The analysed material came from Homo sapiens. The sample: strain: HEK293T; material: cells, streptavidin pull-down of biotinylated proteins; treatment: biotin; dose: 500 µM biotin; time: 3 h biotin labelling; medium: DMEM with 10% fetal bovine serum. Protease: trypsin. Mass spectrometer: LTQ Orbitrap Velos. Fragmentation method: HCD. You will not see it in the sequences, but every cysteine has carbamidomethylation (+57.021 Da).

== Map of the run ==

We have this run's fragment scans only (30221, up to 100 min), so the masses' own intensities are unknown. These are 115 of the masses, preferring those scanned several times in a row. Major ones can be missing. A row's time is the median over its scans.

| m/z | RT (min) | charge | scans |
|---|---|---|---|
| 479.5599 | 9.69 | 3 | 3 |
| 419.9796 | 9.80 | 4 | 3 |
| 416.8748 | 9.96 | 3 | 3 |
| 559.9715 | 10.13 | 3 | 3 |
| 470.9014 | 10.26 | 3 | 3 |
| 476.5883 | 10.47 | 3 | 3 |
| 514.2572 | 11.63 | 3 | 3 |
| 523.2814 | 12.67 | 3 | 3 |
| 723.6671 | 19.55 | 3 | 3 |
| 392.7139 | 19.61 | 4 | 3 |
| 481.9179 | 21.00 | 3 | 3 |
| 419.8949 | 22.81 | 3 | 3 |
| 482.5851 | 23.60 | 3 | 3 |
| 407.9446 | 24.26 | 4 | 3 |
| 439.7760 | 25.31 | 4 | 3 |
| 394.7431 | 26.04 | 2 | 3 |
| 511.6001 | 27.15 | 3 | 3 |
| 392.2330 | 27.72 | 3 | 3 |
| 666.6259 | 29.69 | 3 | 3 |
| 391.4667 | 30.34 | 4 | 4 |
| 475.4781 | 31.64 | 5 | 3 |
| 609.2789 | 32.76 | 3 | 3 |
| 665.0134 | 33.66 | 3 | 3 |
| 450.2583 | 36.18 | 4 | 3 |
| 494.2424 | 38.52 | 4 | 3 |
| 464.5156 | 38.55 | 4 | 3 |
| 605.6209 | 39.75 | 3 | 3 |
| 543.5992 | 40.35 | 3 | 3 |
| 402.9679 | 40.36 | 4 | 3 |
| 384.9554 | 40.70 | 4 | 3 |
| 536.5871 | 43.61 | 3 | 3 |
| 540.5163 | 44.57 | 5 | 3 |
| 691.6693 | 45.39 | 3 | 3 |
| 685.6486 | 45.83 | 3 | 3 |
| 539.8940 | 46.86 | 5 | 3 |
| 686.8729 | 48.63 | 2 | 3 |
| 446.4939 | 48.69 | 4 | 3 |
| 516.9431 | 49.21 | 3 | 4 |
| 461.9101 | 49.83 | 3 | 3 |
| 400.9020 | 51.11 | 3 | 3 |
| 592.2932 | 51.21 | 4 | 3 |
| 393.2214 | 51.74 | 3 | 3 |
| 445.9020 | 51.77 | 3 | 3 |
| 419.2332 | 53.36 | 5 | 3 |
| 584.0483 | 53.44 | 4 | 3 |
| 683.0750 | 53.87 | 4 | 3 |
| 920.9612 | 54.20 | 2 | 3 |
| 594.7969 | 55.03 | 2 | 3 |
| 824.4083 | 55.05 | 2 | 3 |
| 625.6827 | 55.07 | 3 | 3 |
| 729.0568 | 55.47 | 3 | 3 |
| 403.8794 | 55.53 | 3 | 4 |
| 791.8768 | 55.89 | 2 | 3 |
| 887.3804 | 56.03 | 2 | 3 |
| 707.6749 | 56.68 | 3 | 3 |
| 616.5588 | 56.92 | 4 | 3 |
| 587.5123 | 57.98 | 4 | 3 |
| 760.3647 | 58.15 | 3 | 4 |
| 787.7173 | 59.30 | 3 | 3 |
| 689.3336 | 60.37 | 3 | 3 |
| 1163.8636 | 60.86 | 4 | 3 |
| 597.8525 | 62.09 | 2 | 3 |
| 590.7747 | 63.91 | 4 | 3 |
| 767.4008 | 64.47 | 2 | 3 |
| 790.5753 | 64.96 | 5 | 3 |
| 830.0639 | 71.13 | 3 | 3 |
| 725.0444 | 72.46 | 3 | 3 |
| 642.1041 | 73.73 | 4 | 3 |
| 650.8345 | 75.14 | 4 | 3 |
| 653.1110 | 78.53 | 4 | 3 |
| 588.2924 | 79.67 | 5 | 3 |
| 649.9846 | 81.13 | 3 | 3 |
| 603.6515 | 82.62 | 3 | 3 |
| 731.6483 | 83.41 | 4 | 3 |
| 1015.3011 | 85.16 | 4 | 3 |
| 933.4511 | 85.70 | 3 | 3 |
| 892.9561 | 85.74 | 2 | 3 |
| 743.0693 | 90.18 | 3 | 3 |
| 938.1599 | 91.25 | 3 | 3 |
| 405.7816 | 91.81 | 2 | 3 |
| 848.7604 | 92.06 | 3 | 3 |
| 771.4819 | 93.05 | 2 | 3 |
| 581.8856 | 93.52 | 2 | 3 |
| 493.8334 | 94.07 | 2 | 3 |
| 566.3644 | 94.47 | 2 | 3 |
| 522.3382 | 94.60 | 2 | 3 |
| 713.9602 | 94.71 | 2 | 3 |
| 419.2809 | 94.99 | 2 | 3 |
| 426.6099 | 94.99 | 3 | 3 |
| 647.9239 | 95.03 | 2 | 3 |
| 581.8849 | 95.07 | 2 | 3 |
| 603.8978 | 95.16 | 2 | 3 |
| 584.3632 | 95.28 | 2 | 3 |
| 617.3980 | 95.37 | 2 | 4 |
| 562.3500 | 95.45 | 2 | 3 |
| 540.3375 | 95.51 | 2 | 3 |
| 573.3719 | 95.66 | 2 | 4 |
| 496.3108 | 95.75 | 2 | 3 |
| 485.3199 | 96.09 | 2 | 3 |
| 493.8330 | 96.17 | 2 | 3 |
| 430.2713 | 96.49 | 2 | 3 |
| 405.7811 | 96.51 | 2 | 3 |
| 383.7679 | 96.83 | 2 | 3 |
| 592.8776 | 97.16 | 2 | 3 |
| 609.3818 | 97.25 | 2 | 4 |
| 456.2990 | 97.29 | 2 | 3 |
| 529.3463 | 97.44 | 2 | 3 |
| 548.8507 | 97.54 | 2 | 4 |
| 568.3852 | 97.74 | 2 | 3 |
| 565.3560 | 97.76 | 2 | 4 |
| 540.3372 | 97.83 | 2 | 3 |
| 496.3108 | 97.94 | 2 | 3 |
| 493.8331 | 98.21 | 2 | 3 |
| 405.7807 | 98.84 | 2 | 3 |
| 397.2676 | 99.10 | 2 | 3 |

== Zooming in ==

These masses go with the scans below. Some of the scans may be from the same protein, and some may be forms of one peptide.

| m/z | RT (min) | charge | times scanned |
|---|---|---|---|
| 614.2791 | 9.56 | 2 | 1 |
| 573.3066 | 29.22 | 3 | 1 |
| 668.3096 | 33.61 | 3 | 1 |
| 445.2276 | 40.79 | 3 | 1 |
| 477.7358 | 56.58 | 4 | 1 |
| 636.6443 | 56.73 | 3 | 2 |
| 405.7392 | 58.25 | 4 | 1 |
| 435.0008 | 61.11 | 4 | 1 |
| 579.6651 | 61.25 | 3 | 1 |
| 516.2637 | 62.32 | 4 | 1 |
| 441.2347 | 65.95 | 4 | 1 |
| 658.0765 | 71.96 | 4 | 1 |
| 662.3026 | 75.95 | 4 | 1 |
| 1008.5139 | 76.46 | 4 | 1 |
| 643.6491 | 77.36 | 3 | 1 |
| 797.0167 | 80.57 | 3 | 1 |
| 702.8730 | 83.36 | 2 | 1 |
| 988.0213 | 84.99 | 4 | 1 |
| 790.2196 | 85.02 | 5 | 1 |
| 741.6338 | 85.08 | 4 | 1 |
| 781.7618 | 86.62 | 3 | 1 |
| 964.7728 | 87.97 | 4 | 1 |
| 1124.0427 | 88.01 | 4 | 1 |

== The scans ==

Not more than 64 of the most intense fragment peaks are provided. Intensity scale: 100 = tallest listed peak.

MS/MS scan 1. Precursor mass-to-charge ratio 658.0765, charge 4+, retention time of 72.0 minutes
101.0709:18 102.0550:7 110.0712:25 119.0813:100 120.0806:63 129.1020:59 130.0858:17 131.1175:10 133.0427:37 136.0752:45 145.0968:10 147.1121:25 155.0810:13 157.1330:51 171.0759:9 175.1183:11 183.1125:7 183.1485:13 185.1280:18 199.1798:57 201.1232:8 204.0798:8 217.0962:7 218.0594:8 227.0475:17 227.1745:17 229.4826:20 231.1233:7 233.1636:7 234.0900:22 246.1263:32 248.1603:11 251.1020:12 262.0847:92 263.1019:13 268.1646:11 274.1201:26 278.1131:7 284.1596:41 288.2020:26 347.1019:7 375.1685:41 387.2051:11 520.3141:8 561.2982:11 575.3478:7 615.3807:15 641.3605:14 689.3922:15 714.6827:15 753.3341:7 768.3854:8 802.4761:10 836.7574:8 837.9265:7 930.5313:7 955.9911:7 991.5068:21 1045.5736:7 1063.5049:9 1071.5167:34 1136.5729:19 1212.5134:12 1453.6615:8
Marked peaks: 147.1121 is y1, 248.1603 is y2, 561.2982 is y5, 689.3922 is y6, 802.4761 is y7, 268.1646 is y7^3+, 930.5313 is y8, 955.9911 is y17^2+, 991.5068 is y18^2+, 1071.5167 is y19^2+, 714.6827 is y19^3+, 262.0847 is b2, 375.1685 is b3, 129.1020 is y1-18, 130.0858 is y1-17, 234.0900 is a2, 347.1019 is internal-CAD, 387.2051 is internal-CLI, 101.0709 is imm Q, 120.0806 is imm F, 133.0427 is imm C(cam)
Ranking: {"TCLICADTFRAGAFDQLKQNATK": "very high, 99%"}

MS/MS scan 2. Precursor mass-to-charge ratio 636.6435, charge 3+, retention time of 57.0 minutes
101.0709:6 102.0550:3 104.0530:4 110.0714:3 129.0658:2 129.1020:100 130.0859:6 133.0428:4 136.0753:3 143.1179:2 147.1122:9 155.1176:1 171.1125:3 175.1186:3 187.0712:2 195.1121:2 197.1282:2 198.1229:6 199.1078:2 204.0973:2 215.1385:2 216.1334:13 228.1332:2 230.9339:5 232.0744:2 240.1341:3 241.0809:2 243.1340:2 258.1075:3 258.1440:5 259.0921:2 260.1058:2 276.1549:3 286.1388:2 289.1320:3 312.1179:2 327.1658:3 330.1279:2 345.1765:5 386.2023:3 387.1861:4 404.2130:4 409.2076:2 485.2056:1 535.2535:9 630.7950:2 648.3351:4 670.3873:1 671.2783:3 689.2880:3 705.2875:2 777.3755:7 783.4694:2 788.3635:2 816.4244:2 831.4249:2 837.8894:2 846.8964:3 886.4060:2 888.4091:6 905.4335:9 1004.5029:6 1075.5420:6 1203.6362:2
Marked peaks: 147.1122 is y1, 276.1549 is y2, 404.2130 is y3, 535.2535 is y4, 648.3351 is y5, 777.3755 is y6, 905.4335 is y7, 1004.5029 is y8, 1075.5420 is y9, 1203.6362 is y10, 846.8964 is y14^2+, 216.1334 is b2, 345.1765 is b3, 705.2875 is b6, 630.7950 is b11^2+, 129.1020 is y1-18, 130.0859 is y1-17, 258.1440 is y2-18, 386.2023 is y3-18, 387.1861 is y3-17, 888.4091 is y7-17, 837.8894 is y14-18^2+, 198.1229 is b2-18, 199.1078 is b2-17, 327.1658 is b3-18, 886.4060 is b8-18, 143.1179 is internal-AV-28, 171.1125 is internal-AV, 215.1385 is internal-EI-28, 228.1332 is internal-VQ, 232.0744 is internal-AC, 241.0809 is internal-EE-18, 243.1340 is internal-EI, 258.1075 is internal-QE, 259.0921 is internal-EE, 260.1058 is internal-MQ, 289.1320 is internal-CK, 312.1179 is internal-EEA-18, 330.1279 is internal-EEA, 101.0709 is imm Q, 102.0550 is imm E, 104.0530 is imm M, 133.0428 is imm C(cam)
Ranking: {"SKEEACKAVQEIMQEK": "very high, 99%"}

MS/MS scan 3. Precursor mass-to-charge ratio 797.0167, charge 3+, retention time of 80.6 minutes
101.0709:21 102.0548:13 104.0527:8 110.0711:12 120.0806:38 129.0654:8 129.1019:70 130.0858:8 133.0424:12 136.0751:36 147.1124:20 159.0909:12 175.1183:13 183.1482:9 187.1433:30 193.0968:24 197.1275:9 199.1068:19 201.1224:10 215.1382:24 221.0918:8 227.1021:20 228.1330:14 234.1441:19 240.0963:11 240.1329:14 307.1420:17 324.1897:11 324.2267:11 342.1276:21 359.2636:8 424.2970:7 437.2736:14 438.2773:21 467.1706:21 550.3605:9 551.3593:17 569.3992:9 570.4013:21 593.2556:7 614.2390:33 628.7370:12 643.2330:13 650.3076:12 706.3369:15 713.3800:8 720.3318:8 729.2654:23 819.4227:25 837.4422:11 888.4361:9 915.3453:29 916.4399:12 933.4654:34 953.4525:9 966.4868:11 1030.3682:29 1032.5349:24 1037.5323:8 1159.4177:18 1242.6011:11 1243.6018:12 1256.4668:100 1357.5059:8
Marked peaks: 147.1124 is y1, 307.1420 is y2, 467.1706 is y3, 614.2390 is y4, 729.2654 is y5, 915.3453 is y6, 1030.3682 is y7, 1159.4177 is y8, 1256.4668 is y9, 628.7370 is y9^2+, 1357.5059 is y10, 221.0918 is b2, 593.2556 is b5, 706.3369 is b6, 819.4227 is b7, 933.4654 is b8, 1032.5349 is b9, 129.1019 is y1-18, 130.0858 is y1-17, 916.4399 is b8-17, 193.0968 is a2, 199.1068 is internal-TP, 201.1224 is internal-VT, 227.1021 is internal-PE, 228.1330 is internal-LN, 342.1276 is internal-PED, 643.2330 is internal-PEDWD, 102.0548 is imm E, 120.0806 is imm F, 133.0424 is imm C(cam), 136.0751 is imm Y, 159.0909 is imm W
Ranking: {"GYDKELLNVTPEDWDFCCK": "very high, 99%"}

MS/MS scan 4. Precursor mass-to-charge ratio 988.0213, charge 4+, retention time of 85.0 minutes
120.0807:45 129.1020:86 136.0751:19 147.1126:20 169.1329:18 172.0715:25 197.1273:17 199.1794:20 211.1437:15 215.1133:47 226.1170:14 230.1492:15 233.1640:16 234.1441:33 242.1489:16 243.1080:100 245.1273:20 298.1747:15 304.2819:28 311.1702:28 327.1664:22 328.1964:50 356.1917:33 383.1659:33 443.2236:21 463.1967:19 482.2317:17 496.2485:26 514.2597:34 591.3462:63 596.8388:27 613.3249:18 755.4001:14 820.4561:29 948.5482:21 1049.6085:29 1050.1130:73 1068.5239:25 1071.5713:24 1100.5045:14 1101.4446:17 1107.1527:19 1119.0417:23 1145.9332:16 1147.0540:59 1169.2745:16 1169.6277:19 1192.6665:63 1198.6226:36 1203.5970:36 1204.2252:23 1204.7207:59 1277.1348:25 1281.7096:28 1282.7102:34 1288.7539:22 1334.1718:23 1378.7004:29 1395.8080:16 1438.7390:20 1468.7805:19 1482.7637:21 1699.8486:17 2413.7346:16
Marked peaks: 147.1126 is y1, 234.1441 is y2, 591.3462 is y5, 820.4561 is y7, 948.5482 is y8, 1192.6665 is y10, 596.8388 is y10^2+, 1468.7805 is y12, 1147.0540 is y20^2+, 1203.5970 is y21^2+, 1277.1348 is y22^2+, 1438.7390 is y25^2+, 172.0715 is b3, 243.1080 is b4, 356.1917 is b5, 443.2236 is b6, 514.2597 is b7, 613.3249 is b8, 755.4001 is b10, 1071.5713 is b13, 1281.7096 is b15, 129.1020 is y1-18, 496.2485 is b7-18, 215.1133 is a4, 328.1964 is a5, 211.1437 is internal-PI, 226.1170 is internal-QP, 230.1492 is internal-TK, 242.1489 is internal-GAL, 245.1273 is internal-PF, 298.1747 is internal-SPI, 327.1664 is internal-TQP, 120.0807 is imm F, 1282.7102 is b15 isotope
Ranking: {"GGGALSAVAATKSPIIFIGTGEHIDDFEPFKTQPFISK as its M+2 isotope": "very high, 99%"}

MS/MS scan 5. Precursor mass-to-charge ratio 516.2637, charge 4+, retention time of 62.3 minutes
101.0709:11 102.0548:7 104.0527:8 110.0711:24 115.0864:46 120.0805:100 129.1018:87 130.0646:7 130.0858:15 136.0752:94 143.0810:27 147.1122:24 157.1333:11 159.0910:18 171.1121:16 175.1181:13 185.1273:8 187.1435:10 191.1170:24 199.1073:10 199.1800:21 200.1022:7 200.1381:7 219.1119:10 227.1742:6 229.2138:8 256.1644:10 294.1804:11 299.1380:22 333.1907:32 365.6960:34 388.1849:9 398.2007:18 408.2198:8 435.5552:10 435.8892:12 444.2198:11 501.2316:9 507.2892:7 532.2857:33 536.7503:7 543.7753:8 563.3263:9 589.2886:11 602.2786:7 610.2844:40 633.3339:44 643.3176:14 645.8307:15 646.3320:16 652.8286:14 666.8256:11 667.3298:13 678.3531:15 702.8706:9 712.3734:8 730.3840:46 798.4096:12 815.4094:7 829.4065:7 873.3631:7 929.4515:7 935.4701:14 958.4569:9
Marked peaks: 147.1122 is y1, 333.1907 is y2, 532.2857 is y4, 633.3339 is y5, 730.3840 is y6, 365.6960 is y6^2+, 219.1119 is b2, 388.1849 is b9^3+, 610.2844 is b10^2+, 666.8256 is b11^2+, 958.4569 is b16^2+, 129.1018 is y1-18, 130.0858 is y1-17, 444.2198 is y3-17, 712.3734 is y6-18, 645.8307 is y11-18^2+, 646.3320 is y11-17^2+, 191.1170 is a2, 171.1121 is internal-GI, 199.1073 is internal-PT, 200.1022 is internal-AQ, 200.1381 is internal-AK, 398.2007 is internal-PTAQ, 101.0709 is imm Q, 102.0548 is imm E, 104.0527 is imm M, 110.0711 is imm H, 120.0805 is imm F, 159.0910 is imm W, 667.3298 is b11^2+ isotope
Ranking: {"FAKEFMDRHGIPTAQWK": "very high, 99%"}

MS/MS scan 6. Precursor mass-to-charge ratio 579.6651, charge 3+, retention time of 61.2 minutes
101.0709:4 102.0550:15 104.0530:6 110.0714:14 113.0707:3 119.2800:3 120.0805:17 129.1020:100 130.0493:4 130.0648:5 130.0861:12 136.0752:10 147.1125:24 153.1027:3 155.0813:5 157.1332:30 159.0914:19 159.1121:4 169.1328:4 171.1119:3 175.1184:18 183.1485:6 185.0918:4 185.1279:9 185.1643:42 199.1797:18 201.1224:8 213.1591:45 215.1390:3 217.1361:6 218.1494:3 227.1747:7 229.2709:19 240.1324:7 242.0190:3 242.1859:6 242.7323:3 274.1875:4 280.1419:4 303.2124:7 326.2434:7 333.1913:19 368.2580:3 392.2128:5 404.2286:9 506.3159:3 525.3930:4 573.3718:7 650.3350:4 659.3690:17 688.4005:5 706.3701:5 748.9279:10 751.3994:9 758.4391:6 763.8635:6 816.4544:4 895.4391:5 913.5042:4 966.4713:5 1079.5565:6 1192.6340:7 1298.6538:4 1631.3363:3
Marked peaks: 147.1125 is y1, 333.1913 is y2, 404.2286 is y3, 1298.6538 is y12, 706.3701 is y13^2+, 213.1591 is b2, 326.2434 is b3, 129.1020 is y1-18, 130.0861 is y1-17, 185.1643 is a2, 102.0550 is imm E, 110.0714 is imm H, 159.0914 is imm W
Ranking: {"VLIIGSGGREHTLAWK": "high, 90%"}
Probably co-isolated: RVHLMNPMVPGLTGSK [z=3] - 392.2128 is y4, 506.3159 is b4, 659.3690 is y7, 751.3994 is b6, 758.4391 is y8

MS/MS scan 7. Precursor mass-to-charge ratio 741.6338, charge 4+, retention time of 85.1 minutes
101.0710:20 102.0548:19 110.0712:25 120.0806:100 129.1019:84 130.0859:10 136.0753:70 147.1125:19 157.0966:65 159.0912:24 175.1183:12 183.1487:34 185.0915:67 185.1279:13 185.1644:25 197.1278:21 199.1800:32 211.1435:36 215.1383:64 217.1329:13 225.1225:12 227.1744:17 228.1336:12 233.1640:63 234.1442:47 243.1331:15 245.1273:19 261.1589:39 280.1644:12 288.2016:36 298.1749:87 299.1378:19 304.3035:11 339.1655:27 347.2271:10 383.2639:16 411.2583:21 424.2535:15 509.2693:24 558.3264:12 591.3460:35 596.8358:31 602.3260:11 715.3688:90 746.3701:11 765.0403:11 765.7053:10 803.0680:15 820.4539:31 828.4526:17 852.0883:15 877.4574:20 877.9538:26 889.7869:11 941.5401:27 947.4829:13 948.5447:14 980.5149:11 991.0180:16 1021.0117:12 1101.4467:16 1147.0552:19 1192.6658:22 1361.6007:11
Marked peaks: 147.1125 is y1, 234.1442 is y2, 347.2271 is y3, 591.3460 is y5, 820.4539 is y7, 948.5447 is y8, 1192.6658 is y10, 596.8358 is y10^2+, 1147.0552 is y20^2+, 765.0403 is y20^3+, 185.0915 is b2, 298.1749 is b3, 411.2583 is b4, 558.3264 is b5, 129.1019 is y1-18, 130.0859 is y1-17, 280.1644 is b3-18, 157.0966 is a2, 383.2639 is a4, 183.1487 is internal-PI-28, 199.1800 is internal-II-28, 211.1435 is internal-PI, 217.1329 is internal-PF-28, 227.1744 is internal-II, 233.1640 is internal-IF-28, 245.1273 is internal-PF, 261.1589 is internal-IF, 602.3260 is internal-PFKTQ, 101.0710 is imm Q, 102.0548 is imm E, 110.0712 is imm H, 120.0806 is imm F
Ranking: {"SPIIFIGTGEHIDDFEPFKTQPFISK": "high, 90%"}

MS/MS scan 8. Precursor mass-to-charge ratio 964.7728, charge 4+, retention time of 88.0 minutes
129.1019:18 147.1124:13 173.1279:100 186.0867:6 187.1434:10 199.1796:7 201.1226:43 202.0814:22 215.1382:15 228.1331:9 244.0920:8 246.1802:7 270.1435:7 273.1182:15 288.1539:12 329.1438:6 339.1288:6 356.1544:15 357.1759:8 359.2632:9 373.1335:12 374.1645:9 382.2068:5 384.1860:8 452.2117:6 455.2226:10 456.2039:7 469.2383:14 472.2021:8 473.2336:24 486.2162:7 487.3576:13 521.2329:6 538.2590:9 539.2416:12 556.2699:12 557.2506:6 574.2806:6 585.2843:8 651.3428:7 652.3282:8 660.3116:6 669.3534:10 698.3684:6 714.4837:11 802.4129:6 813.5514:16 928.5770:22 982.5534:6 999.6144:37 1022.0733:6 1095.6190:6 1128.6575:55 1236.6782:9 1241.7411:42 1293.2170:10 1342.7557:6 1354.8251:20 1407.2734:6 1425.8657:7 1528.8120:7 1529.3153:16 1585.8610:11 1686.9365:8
Marked peaks: 147.1124 is y1, 246.1802 is y2, 359.2632 is y3, 487.3576 is y4, 714.4837 is y6, 813.5514 is y7, 928.5770 is y8, 999.6144 is y9, 1128.6575 is y10, 1241.7411 is y11, 1354.8251 is y12, 1425.8657 is y13, 1686.9365 is y15, 1022.0733 is y18^2+, 1236.6782 is y22^2+, 1293.2170 is y23^2+, 1342.7557 is y24^2+, 1407.2734 is y25^2+, 1528.8120 is y27^2+, 201.1226 is b2, 288.1539 is b3, 473.2336 is b5, 574.2806 is b6, 129.1019 is y1-18, 270.1435 is b3-18, 384.1860 is b4-18, 455.2226 is b5-18, 456.2039 is b5-17, 556.2699 is b6-18, 557.2506 is b6-17, 669.3534 is b7-18, 173.1279 is a2, 186.0867 is internal-NA, 187.1434 is internal-TI-28, 202.0814 is internal-SN, 215.1382 is internal-TI, 228.1331 is internal-IN, 244.0920 is internal-NE, 273.1182 is internal-SNA, 329.1438 is internal-DVN, 357.1759 is internal-INE, 373.1335 is internal-NEE, 374.1645 is internal-SNAT, 472.2021 is internal-NEEV, 486.2162 is internal-INEE, 1529.3153 is y27^2+ isotope
Ranking: {"SLSNATIINEEVLNAMLKEVCTALLEADVNIKLVK": "very high, 99%"}

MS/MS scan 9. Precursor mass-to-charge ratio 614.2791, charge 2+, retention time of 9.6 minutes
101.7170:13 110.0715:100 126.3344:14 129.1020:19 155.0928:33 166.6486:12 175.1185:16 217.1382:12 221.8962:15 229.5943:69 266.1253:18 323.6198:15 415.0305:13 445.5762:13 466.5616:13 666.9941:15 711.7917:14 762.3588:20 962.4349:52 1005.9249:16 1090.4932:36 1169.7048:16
Marked peaks: 175.1185 is y1, 762.3588 is y6, 962.4349 is y8, 1090.4932 is y9, 266.1253 is b2, 110.0715 is imm H
Ranking: {"HQAECALNER": "high, 90%"}

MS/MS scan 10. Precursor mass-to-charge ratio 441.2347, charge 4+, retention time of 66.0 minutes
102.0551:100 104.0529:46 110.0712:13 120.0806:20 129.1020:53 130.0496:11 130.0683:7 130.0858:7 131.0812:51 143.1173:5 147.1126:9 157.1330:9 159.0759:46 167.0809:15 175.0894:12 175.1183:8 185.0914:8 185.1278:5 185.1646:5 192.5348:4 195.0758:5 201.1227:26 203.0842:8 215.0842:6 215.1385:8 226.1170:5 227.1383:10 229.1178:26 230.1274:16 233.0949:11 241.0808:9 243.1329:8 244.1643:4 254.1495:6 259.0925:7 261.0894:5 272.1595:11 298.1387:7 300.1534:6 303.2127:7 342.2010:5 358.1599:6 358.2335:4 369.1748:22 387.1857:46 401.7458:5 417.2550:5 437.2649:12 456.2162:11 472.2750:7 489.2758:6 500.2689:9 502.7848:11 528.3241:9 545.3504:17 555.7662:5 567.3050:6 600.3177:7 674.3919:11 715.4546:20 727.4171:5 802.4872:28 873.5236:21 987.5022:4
Marked peaks: 147.1126 is y1, 303.2127 is y2, 545.3504 is y4, 715.4546 is y6, 358.2335 is y6^2+, 802.4872 is y7, 401.7458 is y7^2+, 873.5236 is y8, 437.2649 is y8^2+, 502.7848 is y9^2+, 567.3050 is y10^2+, 159.0759 is b2, 272.1595 is b3, 387.1857 is b4, 500.2689 is b5, 129.1020 is y1-18, 130.0858 is y1-17, 528.3241 is y4-17, 254.1495 is b3-18, 369.1748 is b4-18, 131.0812 is a2, 244.1643 is a3, 472.2750 is a5, 157.1330 is internal-AI-28, 175.0894 is internal-MA-28, 185.1278 is internal-AI, 201.1227 is internal-ID-28, 203.0842 is internal-MA, 215.1385 is internal-LE-28, 229.1178 is internal-ID, 233.0949 is internal-EM-28, 241.0808 is internal-EE-18, 243.1329 is internal-LE, 259.0925 is internal-EE, 261.0894 is internal-EM, 300.1534 is internal-AID, 342.2010 is internal-IDL, 358.1599 is internal-DLE, 102.0551 is imm E, 104.0529 is imm M
Ranking: {"SAIDLEEMASGLNKRK": "very high, 99%"}

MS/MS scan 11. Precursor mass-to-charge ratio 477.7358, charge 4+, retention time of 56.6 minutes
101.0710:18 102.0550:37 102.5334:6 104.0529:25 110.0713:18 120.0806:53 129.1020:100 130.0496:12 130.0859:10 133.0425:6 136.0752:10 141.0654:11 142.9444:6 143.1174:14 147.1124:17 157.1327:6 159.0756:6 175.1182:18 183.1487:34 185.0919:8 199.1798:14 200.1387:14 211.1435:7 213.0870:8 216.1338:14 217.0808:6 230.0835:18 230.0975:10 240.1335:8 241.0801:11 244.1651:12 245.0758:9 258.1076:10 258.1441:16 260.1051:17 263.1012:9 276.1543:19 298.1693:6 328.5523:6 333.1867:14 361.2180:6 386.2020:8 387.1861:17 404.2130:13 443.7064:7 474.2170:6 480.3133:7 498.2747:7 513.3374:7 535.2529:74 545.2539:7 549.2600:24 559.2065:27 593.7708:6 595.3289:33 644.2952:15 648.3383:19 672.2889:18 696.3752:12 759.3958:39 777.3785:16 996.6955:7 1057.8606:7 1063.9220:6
Same neutral mass as scan 2, at another charge and at about the same time. Shared peaks include scan 2's b2, y1, y2, y3, y4, y5 and y6.
Marked peaks: 147.1124 is y1, 276.1543 is y2, 404.2130 is y3, 535.2529 is y4, 648.3383 is y5, 777.3785 is y6, 216.1338 is b2, 474.2170 is b4, 545.2539 is b5, 129.1020 is y1-18, 130.0859 is y1-17, 258.1441 is y2-18, 386.2020 is y3-18, 387.1861 is y3-17, 443.7064 is b8-18^2+, 101.0710 is imm Q, 102.0550 is imm E, 104.0529 is imm M, 133.0425 is imm C(cam)
Ranking: {"SKEEACKAVQEIMQEK": "very high, 99%"}

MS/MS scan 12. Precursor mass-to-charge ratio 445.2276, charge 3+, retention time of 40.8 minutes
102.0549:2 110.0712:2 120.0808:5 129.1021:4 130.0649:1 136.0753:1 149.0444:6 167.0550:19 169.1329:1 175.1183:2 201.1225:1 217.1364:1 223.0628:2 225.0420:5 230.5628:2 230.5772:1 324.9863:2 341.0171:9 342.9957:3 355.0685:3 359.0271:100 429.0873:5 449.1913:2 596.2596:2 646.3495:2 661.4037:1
Marked peaks: 175.1183 is y1, 449.1913 is y3, 596.2596 is y4, 102.0549 is imm E, 120.0808 is imm F
Ranking: {"NGPKVLEFNCR": "high, 90%"}

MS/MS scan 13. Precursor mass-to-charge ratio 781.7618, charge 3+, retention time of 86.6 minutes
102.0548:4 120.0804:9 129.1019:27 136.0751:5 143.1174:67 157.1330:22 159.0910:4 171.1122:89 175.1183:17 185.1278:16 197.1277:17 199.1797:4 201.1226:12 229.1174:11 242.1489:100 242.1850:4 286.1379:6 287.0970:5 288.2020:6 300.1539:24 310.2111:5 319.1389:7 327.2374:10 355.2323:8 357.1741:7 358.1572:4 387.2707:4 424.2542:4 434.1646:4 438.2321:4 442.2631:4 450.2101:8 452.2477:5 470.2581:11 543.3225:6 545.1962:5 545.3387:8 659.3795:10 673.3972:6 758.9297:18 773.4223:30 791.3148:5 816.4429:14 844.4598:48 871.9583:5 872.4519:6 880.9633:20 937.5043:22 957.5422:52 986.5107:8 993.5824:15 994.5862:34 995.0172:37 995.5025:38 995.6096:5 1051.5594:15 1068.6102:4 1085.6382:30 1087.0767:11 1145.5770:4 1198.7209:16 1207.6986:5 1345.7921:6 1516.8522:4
Marked peaks: 175.1183 is y1, 288.2020 is y2, 387.2707 is y3, 545.3387 is y5, 659.3795 is y6, 773.4223 is y7, 844.4598 is y8, 957.5422 is y9, 1085.6382 is y10, 543.3225 is y10^2+, 1198.7209 is y11, 1345.7921 is y12, 673.3972 is y12^2+, 1516.8522 is y14, 758.9297 is y14^2+, 816.4429 is y15^2+, 880.9633 is y16^2+, 937.5043 is y17^2+, 995.0172 is y18^2+, 1051.5594 is y19^2+, 1087.0767 is y20^2+, 171.1122 is b2, 242.1489 is b3, 355.2323 is b4, 470.2581 is b5, 1068.6102 is y10-17, 871.9583 is y16-18^2+, 872.4519 is y16-17^2+, 986.5107 is y18-17^2+, 452.2477 is b5-18, 143.1174 is a2, 327.2374 is a4, 442.2631 is a5, 157.1330 is internal-LA-28, 185.1278 is internal-LA, 201.1226 is internal-TV, 229.1174 is internal-LD, 242.1850 is internal-LK, 287.0970 is internal-DGN, 300.1539 is internal-ALD, 319.1389 is internal-GNF, 358.1572 is internal-DLE, 434.1646 is internal-DGNF, 102.0548 is imm E, 120.0804 is imm F
Ranking: {"GLALDLEDGNFLKLANNGTVLR": "very high, 99%"}

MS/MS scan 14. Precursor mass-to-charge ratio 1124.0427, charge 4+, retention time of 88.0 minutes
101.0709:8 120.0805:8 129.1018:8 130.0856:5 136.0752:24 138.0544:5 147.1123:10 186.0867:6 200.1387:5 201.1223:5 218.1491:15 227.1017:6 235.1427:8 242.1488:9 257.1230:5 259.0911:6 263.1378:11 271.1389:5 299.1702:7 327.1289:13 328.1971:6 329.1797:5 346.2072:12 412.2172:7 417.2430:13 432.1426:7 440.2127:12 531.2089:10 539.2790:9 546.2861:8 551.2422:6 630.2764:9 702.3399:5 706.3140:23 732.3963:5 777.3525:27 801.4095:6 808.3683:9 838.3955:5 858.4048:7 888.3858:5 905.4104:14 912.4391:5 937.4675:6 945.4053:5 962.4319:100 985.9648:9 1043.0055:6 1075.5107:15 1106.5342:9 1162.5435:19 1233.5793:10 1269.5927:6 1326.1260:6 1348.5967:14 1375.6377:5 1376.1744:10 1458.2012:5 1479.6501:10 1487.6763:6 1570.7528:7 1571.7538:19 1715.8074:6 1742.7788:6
Marked peaks: 147.1123 is y1, 218.1491 is y2, 346.2072 is y3, 417.2430 is y4, 546.2861 is y5, 706.3140 is y6, 777.3525 is y7, 905.4104 is y8, 962.4319 is y9, 1075.5107 is y10, 1162.5435 is y11, 1233.5793 is y12, 1479.6501 is y14, 838.3955 is b7, 1487.6763 is b12, 808.3683 is b13^2+, 985.9648 is b17^2+, 1106.5342 is b19^2+, 1269.5927 is b22^2+, 1326.1260 is b23^2+, 129.1018 is y1-18, 130.0856 is y1-17, 200.1387 is y2-18, 201.1223 is y2-17, 328.1971 is y3-18, 329.1797 is y3-17, 888.3858 is y8-17, 945.4053 is y9-17, 186.0867 is internal-AN, 235.1427 is internal-VY-28, 242.1488 is internal-LQ, 257.1230 is internal-ANA, 259.0911 is internal-EE, 263.1378 is internal-VY, 271.1389 is internal-AQA, 299.1702 is internal-QVA, 327.1289 is internal-PDN, 440.2127 is internal-PDNI, 539.2790 is internal-PDNIV, 702.3399 is internal-PDNIVY, 101.0709 is imm Q, 120.0805 is imm F, 136.0752 is imm Y
Ranking: {"HKQEDSLFEEMLQVANAIQPDNIVYVMDASIGQACEAQAK as its M+2 isotope": "high, 95%"}

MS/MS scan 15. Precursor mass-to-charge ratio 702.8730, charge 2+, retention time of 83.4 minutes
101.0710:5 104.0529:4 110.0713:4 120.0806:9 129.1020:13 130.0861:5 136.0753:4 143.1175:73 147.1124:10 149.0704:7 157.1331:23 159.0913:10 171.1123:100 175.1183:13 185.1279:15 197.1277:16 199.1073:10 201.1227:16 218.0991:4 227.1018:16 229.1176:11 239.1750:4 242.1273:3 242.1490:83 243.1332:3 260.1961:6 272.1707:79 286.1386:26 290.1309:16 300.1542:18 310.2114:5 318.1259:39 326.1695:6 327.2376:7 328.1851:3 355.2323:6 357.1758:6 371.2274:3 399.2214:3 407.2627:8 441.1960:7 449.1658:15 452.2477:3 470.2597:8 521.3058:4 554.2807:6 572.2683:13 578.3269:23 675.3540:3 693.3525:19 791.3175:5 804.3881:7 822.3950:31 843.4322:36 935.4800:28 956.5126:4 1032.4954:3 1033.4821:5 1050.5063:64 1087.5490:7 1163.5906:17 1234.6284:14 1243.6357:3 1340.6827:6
Compared with scan 13, the neutral mass is about 938.53 Da lighter. Shared peaks include that scan's b2, b3, b4 and b5. Moved by the same mass: that scan's y11 to 260.1961 (y2 here), y12 to 407.2627 (y3 here), y14 to 578.3269 (y5 here).
Marked peaks: 147.1124 is y1, 260.1961 is y2, 407.2627 is y3, 521.3058 is y4, 578.3269 is y5, 693.3525 is y6, 822.3950 is y7, 935.4800 is y8, 1050.5063 is y9, 1163.5906 is y10, 1234.6284 is y11, 171.1123 is b2, 242.1490 is b3, 355.2323 is b4, 470.2597 is b5, 129.1020 is y1-18, 130.0861 is y1-17, 804.3881 is y7-18, 1032.4954 is y9-18, 1033.4821 is y9-17, 452.2477 is b5-18, 143.1175 is a2, 327.2376 is a4, 157.1331 is internal-LA-28, 185.1279 is internal-LA, 201.1227 is internal-LD-28, 229.1176 is internal-LD, 243.1332 is internal-LE, 300.1542 is internal-ALD, 120.0806 is imm F
Ranking: {"GLALDLEDGNFLK": "very high, 99%"}
Probably co-isolated: GLDIPEVDLVIQSSPPKDVESYIHR [z=4] - 175.1183 is y1, 286.1386 is b3, 399.2214 is b4, 675.3540 is y5, 1243.6357 is y10, 1340.6827 is y11

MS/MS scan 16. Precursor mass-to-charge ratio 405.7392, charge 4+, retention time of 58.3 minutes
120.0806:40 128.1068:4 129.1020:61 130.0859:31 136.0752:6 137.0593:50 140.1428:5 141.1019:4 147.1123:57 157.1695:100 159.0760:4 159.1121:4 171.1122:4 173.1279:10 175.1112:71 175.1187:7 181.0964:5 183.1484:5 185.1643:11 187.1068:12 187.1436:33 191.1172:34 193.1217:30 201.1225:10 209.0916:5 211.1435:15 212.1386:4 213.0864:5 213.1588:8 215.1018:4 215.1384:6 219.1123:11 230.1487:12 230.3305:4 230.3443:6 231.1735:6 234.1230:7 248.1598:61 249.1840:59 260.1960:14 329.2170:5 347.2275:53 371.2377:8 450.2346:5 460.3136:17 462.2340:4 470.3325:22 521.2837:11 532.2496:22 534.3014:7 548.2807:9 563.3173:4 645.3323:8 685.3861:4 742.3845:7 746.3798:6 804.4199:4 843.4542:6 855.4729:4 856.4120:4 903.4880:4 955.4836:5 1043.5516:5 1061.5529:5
Marked peaks: 147.1123 is y1, 248.1598 is y2, 347.2275 is y3, 460.3136 is y4, 219.1123 is b2, 462.2340 is b4, 804.4199 is b7, 903.4880 is b8, 1061.5529 is b10, 129.1020 is y1-18, 130.0859 is y1-17, 230.1487 is y2-18, 329.2170 is y3-18, 1043.5516 is b10-18, 191.1172 is a2, 120.0806 is imm F
Ranking: {"AFKDKVDVASVIVTK": "very high, 99%"}

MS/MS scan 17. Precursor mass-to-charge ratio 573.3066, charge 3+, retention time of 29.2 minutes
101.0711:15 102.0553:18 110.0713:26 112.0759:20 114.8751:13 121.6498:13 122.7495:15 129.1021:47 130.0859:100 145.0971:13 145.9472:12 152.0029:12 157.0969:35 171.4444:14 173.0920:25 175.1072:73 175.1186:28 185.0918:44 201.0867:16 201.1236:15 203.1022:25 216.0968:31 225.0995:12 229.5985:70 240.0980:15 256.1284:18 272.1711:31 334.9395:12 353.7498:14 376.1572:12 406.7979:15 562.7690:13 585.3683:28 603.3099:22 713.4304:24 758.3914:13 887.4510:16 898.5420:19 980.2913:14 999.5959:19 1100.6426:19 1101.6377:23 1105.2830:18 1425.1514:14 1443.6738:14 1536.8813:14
Marked peaks: 175.1186 is y1, 272.1711 is y2, 585.3683 is y5, 713.4304 is y6, 898.5420 is y8, 999.5959 is y9, 1100.6426 is y10, 203.1022 is b2, 185.0918 is b2-18, 256.1284 is b3-18, 175.1072 is a2, 101.0711 is imm Q, 102.0553 is imm E, 1101.6377 is y10 isotope
Ranking: {"TTAESQTTGKQSLIPR": "very high, 99%"}

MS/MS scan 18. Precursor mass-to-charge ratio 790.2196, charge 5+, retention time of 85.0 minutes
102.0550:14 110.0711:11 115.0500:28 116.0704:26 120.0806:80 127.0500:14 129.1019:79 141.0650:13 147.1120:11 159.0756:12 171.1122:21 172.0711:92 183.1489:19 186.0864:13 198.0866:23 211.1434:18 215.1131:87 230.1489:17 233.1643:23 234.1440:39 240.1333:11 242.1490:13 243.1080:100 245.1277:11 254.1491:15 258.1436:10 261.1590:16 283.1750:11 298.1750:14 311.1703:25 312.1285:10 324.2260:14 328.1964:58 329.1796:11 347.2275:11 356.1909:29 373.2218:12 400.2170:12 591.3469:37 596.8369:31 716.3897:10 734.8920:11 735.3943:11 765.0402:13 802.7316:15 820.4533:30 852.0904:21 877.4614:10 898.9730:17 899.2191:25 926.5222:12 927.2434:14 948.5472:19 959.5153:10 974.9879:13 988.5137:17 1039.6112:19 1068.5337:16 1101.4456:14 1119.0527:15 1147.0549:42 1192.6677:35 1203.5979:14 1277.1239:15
Compared with scan 7, the neutral mass is about 983.56 Da heavier. Recurring here: scan 7's y3, y5, y7, y8, y10, y10^2+, y20^2+ and y20^3+.
Marked peaks: 147.1120 is y1, 234.1440 is y2, 347.2275 is y3, 591.3469 is y5, 820.4533 is y7, 948.5472 is y8, 1192.6677 is y10, 596.8369 is y10^2+, 734.8920 is y12^2+, 974.9879 is y16^2+, 1147.0549 is y20^2+, 765.0402 is y20^3+, 1203.5979 is y21^2+, 802.7316 is y21^3+, 1277.1239 is y22^2+, 988.5137 is y26^3+, 115.0500 is b2, 172.0711 is b3, 243.1080 is b4, 356.1909 is b5, 129.1019 is y1-18, 926.5222 is b21-18^2+, 215.1131 is a4, 328.1964 is a5, 141.0650 is internal-SA-18, 159.0756 is internal-SA, 171.1122 is internal-AV, 183.1489 is internal-PI-28, 186.0864 is internal-GGA, 211.1434 is internal-PI, 230.1489 is internal-TK, 233.1643 is internal-IF-28, 240.1333 is internal-SAV-18, 242.1490 is internal-GAL, 245.1277 is internal-PF, 258.1436 is internal-SAV, 261.1590 is internal-IF, 298.1750 is internal-SPI, 324.2260 is internal-PII, 329.1796 is internal-GALS, 373.2218 is internal-PFK, 102.0550 is imm E, 110.0711 is imm H, 120.0806 is imm F, 735.3943 is y12^2+ isotope
Ranking: {"GGGALSAVAATKSPIIFIGTGEHIDDFEPFKTQPFISK": "high, 90%"}

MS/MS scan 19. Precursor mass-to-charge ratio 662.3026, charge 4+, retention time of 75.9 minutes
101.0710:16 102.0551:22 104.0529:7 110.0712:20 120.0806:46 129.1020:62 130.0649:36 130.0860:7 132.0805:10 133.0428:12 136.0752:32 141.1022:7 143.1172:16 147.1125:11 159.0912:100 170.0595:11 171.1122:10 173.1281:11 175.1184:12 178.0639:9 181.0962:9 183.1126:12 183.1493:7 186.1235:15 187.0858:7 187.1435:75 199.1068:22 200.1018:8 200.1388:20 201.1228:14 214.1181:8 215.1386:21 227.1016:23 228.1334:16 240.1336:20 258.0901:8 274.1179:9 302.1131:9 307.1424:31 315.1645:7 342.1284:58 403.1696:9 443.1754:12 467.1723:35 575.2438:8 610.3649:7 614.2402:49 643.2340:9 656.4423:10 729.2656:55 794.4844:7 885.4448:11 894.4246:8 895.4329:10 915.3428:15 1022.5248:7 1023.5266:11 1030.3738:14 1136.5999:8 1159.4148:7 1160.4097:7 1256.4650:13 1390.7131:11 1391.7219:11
Compared with scan 3, the neutral mass is about 257.15 Da heavier. Recurring here: that scan's y2, y3, y4, y5, y6, y7, y8 and y9.
Marked peaks: 147.1125 is y1, 307.1424 is y2, 467.1723 is y3, 614.2402 is y4, 729.2656 is y5, 915.3428 is y6, 1030.3738 is y7, 1159.4148 is y8, 1256.4650 is y9, 315.1645 is b3, 1390.7131 is b12, 129.1020 is y1-18, 130.0860 is y1-17, 240.1336 is b2-18, 575.2438 is b5-18, 102.0551 is a1, 171.1122 is internal-TP-28, 173.1281 is internal-VT-28, 181.0962 is internal-TP-18, 183.1126 is internal-VT-18, 186.1235 is internal-KG, 199.1068 is internal-TP, 200.1388 is internal-LN-28, 201.1228 is internal-VT, 214.1181 is internal-NV, 227.1016 is internal-PE, 228.1334 is internal-LN, 274.1179 is internal-DW-28, 302.1131 is internal-DW, 342.1284 is internal-PED, 443.1754 is internal-TPED, 643.2340 is internal-PEDWD, 120.0806 is imm F, 133.0428 is imm C(cam), 136.0752 is imm Y, 159.0912 is imm W, 1160.4097 is y8 isotope, 1391.7219 is b12 isotope
Ranking: {"EKGYDKELLNVTPEDWDFCCK": "very high, 99%"}

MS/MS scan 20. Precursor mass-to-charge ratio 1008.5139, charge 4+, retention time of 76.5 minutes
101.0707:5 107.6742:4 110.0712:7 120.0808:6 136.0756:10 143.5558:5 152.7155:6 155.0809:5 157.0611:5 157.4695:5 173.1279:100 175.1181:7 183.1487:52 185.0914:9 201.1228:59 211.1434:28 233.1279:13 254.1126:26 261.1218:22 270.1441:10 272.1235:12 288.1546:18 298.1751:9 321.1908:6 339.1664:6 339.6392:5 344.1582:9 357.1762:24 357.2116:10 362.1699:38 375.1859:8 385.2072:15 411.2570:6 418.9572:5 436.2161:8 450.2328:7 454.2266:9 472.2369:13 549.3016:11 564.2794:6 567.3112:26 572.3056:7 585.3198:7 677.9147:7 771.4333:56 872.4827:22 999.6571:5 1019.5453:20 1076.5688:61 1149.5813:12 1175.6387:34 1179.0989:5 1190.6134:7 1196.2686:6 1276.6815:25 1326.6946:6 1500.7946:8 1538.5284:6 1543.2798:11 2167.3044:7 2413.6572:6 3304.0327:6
Marked peaks: no assignments
Ranking: no reliable match

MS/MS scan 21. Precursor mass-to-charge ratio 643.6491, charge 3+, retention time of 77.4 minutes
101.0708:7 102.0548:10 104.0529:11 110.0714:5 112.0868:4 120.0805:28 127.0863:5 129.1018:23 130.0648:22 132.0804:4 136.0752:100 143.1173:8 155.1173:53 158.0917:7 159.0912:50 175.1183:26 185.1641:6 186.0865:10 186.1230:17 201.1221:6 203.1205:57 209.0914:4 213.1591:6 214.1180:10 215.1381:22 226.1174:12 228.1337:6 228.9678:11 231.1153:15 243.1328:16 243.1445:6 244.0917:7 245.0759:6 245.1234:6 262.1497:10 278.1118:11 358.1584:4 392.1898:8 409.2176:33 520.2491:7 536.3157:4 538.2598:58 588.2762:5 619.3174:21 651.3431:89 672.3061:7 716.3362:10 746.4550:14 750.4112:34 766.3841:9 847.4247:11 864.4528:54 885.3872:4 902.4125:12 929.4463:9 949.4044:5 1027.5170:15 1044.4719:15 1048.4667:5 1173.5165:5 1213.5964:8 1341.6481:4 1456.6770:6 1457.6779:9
Marked peaks: 175.1183 is y1, 262.1497 is y2, 409.2176 is y3, 538.2598 is y4, 651.3431 is y5, 750.4112 is y6, 864.4528 is y7, 1027.5170 is y8, 1213.5964 is y9, 1341.6481 is y10, 1456.6770 is y11, 231.1153 is b2, 588.2762 is b5, 716.3362 is b6, 902.4125 is b7, 158.0917 is y1-17, 245.1234 is y2-17, 392.1898 is y3-17, 520.2491 is y4-18, 847.4247 is y7-17, 885.3872 is b7-17, 203.1205 is a2, 185.1641 is internal-VL-28, 186.1230 is internal-NV-28, 213.1591 is internal-VL, 214.1180 is internal-NV, 215.1381 is internal-LE-28, 243.1328 is internal-LE, 243.1445 is internal-NK, 244.0917 is internal-DQ, 278.1118 is internal-YN, 101.0708 is imm Q, 102.0548 is imm E, 104.0529 is imm M, 112.0868 is imm R-17, 120.0805 is imm F, 136.0752 is imm Y, 159.0912 is imm W, 1457.6779 is y11 isotope
Ranking: {"VMNKDQWYNVLEFSR": "very high, 99%"}

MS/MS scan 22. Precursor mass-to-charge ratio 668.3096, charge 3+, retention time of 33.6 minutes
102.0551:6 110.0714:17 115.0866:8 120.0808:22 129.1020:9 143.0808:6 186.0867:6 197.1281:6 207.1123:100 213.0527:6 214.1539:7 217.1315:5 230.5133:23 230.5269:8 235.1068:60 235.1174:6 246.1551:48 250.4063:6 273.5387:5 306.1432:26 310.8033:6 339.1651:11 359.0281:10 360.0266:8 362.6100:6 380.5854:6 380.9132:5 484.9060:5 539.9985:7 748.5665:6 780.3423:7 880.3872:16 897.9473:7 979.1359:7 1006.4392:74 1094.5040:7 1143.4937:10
Marked peaks: 246.1551 is y2, 780.3423 is y8, 1006.4392 is y10, 1143.4937 is y11, 235.1068 is b2, 306.1432 is b3, 207.1123 is a2, 115.0866 is internal-AA-28, 143.0808 is internal-AA, 186.0867 is internal-AN, 235.1174 is internal-HP, 102.0551 is imm E, 110.0714 is imm H, 120.0808 is imm F
Ranking: {"SFAANGIQAHPESSTGSDAR": "high, 90%"}

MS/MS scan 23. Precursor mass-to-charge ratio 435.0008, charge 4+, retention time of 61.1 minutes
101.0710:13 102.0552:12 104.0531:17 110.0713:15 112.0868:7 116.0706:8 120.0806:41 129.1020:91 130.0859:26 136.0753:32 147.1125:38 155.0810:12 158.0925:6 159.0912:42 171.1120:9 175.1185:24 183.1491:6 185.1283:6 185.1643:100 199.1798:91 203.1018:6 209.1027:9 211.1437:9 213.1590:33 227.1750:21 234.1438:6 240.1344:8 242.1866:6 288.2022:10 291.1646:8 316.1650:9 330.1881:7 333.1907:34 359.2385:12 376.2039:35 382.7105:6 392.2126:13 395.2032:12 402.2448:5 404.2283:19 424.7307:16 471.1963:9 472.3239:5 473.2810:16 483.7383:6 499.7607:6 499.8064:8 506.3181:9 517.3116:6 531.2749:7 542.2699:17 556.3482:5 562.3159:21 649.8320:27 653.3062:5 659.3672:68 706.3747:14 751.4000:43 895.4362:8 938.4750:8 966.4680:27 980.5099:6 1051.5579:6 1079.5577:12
Same neutral mass as scan 6, in a different charge state and at about the same time. Recurring here: that scan's b2, y1, y2, y3 and y13^2+.
Marked peaks: 147.1125 is y1, 333.1907 is y2, 404.2283 is y3, 517.3116 is y4, 649.8320 is y12^2+, 706.3747 is y13^2+, 213.1590 is b2, 129.1020 is y1-18, 130.0859 is y1-17, 316.1650 is y2-17, 185.1643 is a2, 102.0552 is imm E, 110.0713 is imm H, 112.0868 is imm R-17, 159.0912 is imm W
Ranking: {"VLIIGSGGREHTLAWK": "high, 90%"}
Probably co-isolated: RVHLMNPMVPGLTGSK [z=4] - 234.1438 is y2, 291.1646 is y3, 392.2126 is y4, 506.3181 is b4, 562.3159 is y6, 659.3672 is y7, 751.4000 is b6

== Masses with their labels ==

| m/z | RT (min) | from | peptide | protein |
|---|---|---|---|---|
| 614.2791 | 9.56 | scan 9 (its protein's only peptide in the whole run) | HQAECALNER | NCK2 (rests on one peptide) |
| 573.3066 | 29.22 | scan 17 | TTAESQTTGKQSLIPR | DNTTIP2 |
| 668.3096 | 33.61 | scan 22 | SFAANGIQAHPESSTGSDAR | DNTTIP2 |
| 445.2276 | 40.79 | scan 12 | NGPKVLEFNCR | GART |
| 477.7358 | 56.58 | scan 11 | SKEEACKAVQEIMQEK | GART |
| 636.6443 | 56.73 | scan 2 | SKEEACKAVQEIMQEK | GART |
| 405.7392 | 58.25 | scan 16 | AFKDKVDVASVIVTK | SRP54 |
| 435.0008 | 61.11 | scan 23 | VLIIGSGGREHTLAWK | GART |
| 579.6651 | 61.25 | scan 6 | VLIIGSGGREHTLAWK | GART |
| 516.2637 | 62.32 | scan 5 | FAKEFMDRHGIPTAQWK | GART |
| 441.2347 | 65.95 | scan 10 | SAIDLEEMASGLNKRK | SRP54 |
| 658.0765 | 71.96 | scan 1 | TCLICADTFRAGAFDQLKQNATK | SRP54 |
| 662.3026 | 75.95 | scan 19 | EKGYDKELLNVTPEDWDFCCK | NT5DC1 |
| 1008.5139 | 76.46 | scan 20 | unlabelled | - |
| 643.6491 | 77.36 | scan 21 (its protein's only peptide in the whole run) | VMNKDQWYNVLEFSR | DCUN1D5 (rests on one peptide) |
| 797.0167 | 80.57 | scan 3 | GYDKELLNVTPEDWDFCCK | NT5DC1 |
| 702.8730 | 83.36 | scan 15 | GLALDLEDGNFLK | NT5DC1 |
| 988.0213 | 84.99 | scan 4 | GGGALSAVAATKSPIIFIGTGEHIDDFEPFKTQPFISK as its M+2 isotope | SRP54 |
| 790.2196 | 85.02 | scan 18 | GGGALSAVAATKSPIIFIGTGEHIDDFEPFKTQPFISK | SRP54 |
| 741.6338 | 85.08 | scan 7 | SPIIFIGTGEHIDDFEPFKTQPFISK | SRP54 |
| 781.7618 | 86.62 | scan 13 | GLALDLEDGNFLKLANNGTVLR | NT5DC1 |
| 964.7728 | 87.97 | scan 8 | SLSNATIINEEVLNAMLKEVCTALLEADVNIKLVK | SRP54 |
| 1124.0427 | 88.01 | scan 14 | HKQEDSLFEEMLQVANAIQPDNIVYVMDASIGQACEAQAK as its M+2 isotope | SRP54 |

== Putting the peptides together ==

- Scans 1, 4, 7, 8, 10, 14, 16 and 18: 7 peptides of Signal recognition particle subunit SRP54 (SRP54, P61011). These scans cover residues 16-50, 58-73, 132-154, 195-249 and 256-293 of its 504 residues.
- Scans 2, 5, 6, 11, 12 and 23: 4 peptides of Trifunctional purine biosynthetic protein adenosine-3 (GART, P22102). These scans cover residues 5-20, 109-125, 163-178 and 282-292 of its 1010 residues.
- Scans 3, 13, 15 and 19: 4 peptides of 5'-nucleotidase domain-containing protein 1 (NT5DC1, Q5TFE4). These scans cover residues 44-86 of its 455 residues.
- Scans 17 and 22: 2 peptides of Deoxynucleotidyltransferase terminal-interacting protein 2 (DNTTIP2, Q5QJE6). These scans cover residues 25-60 of its 756 residues.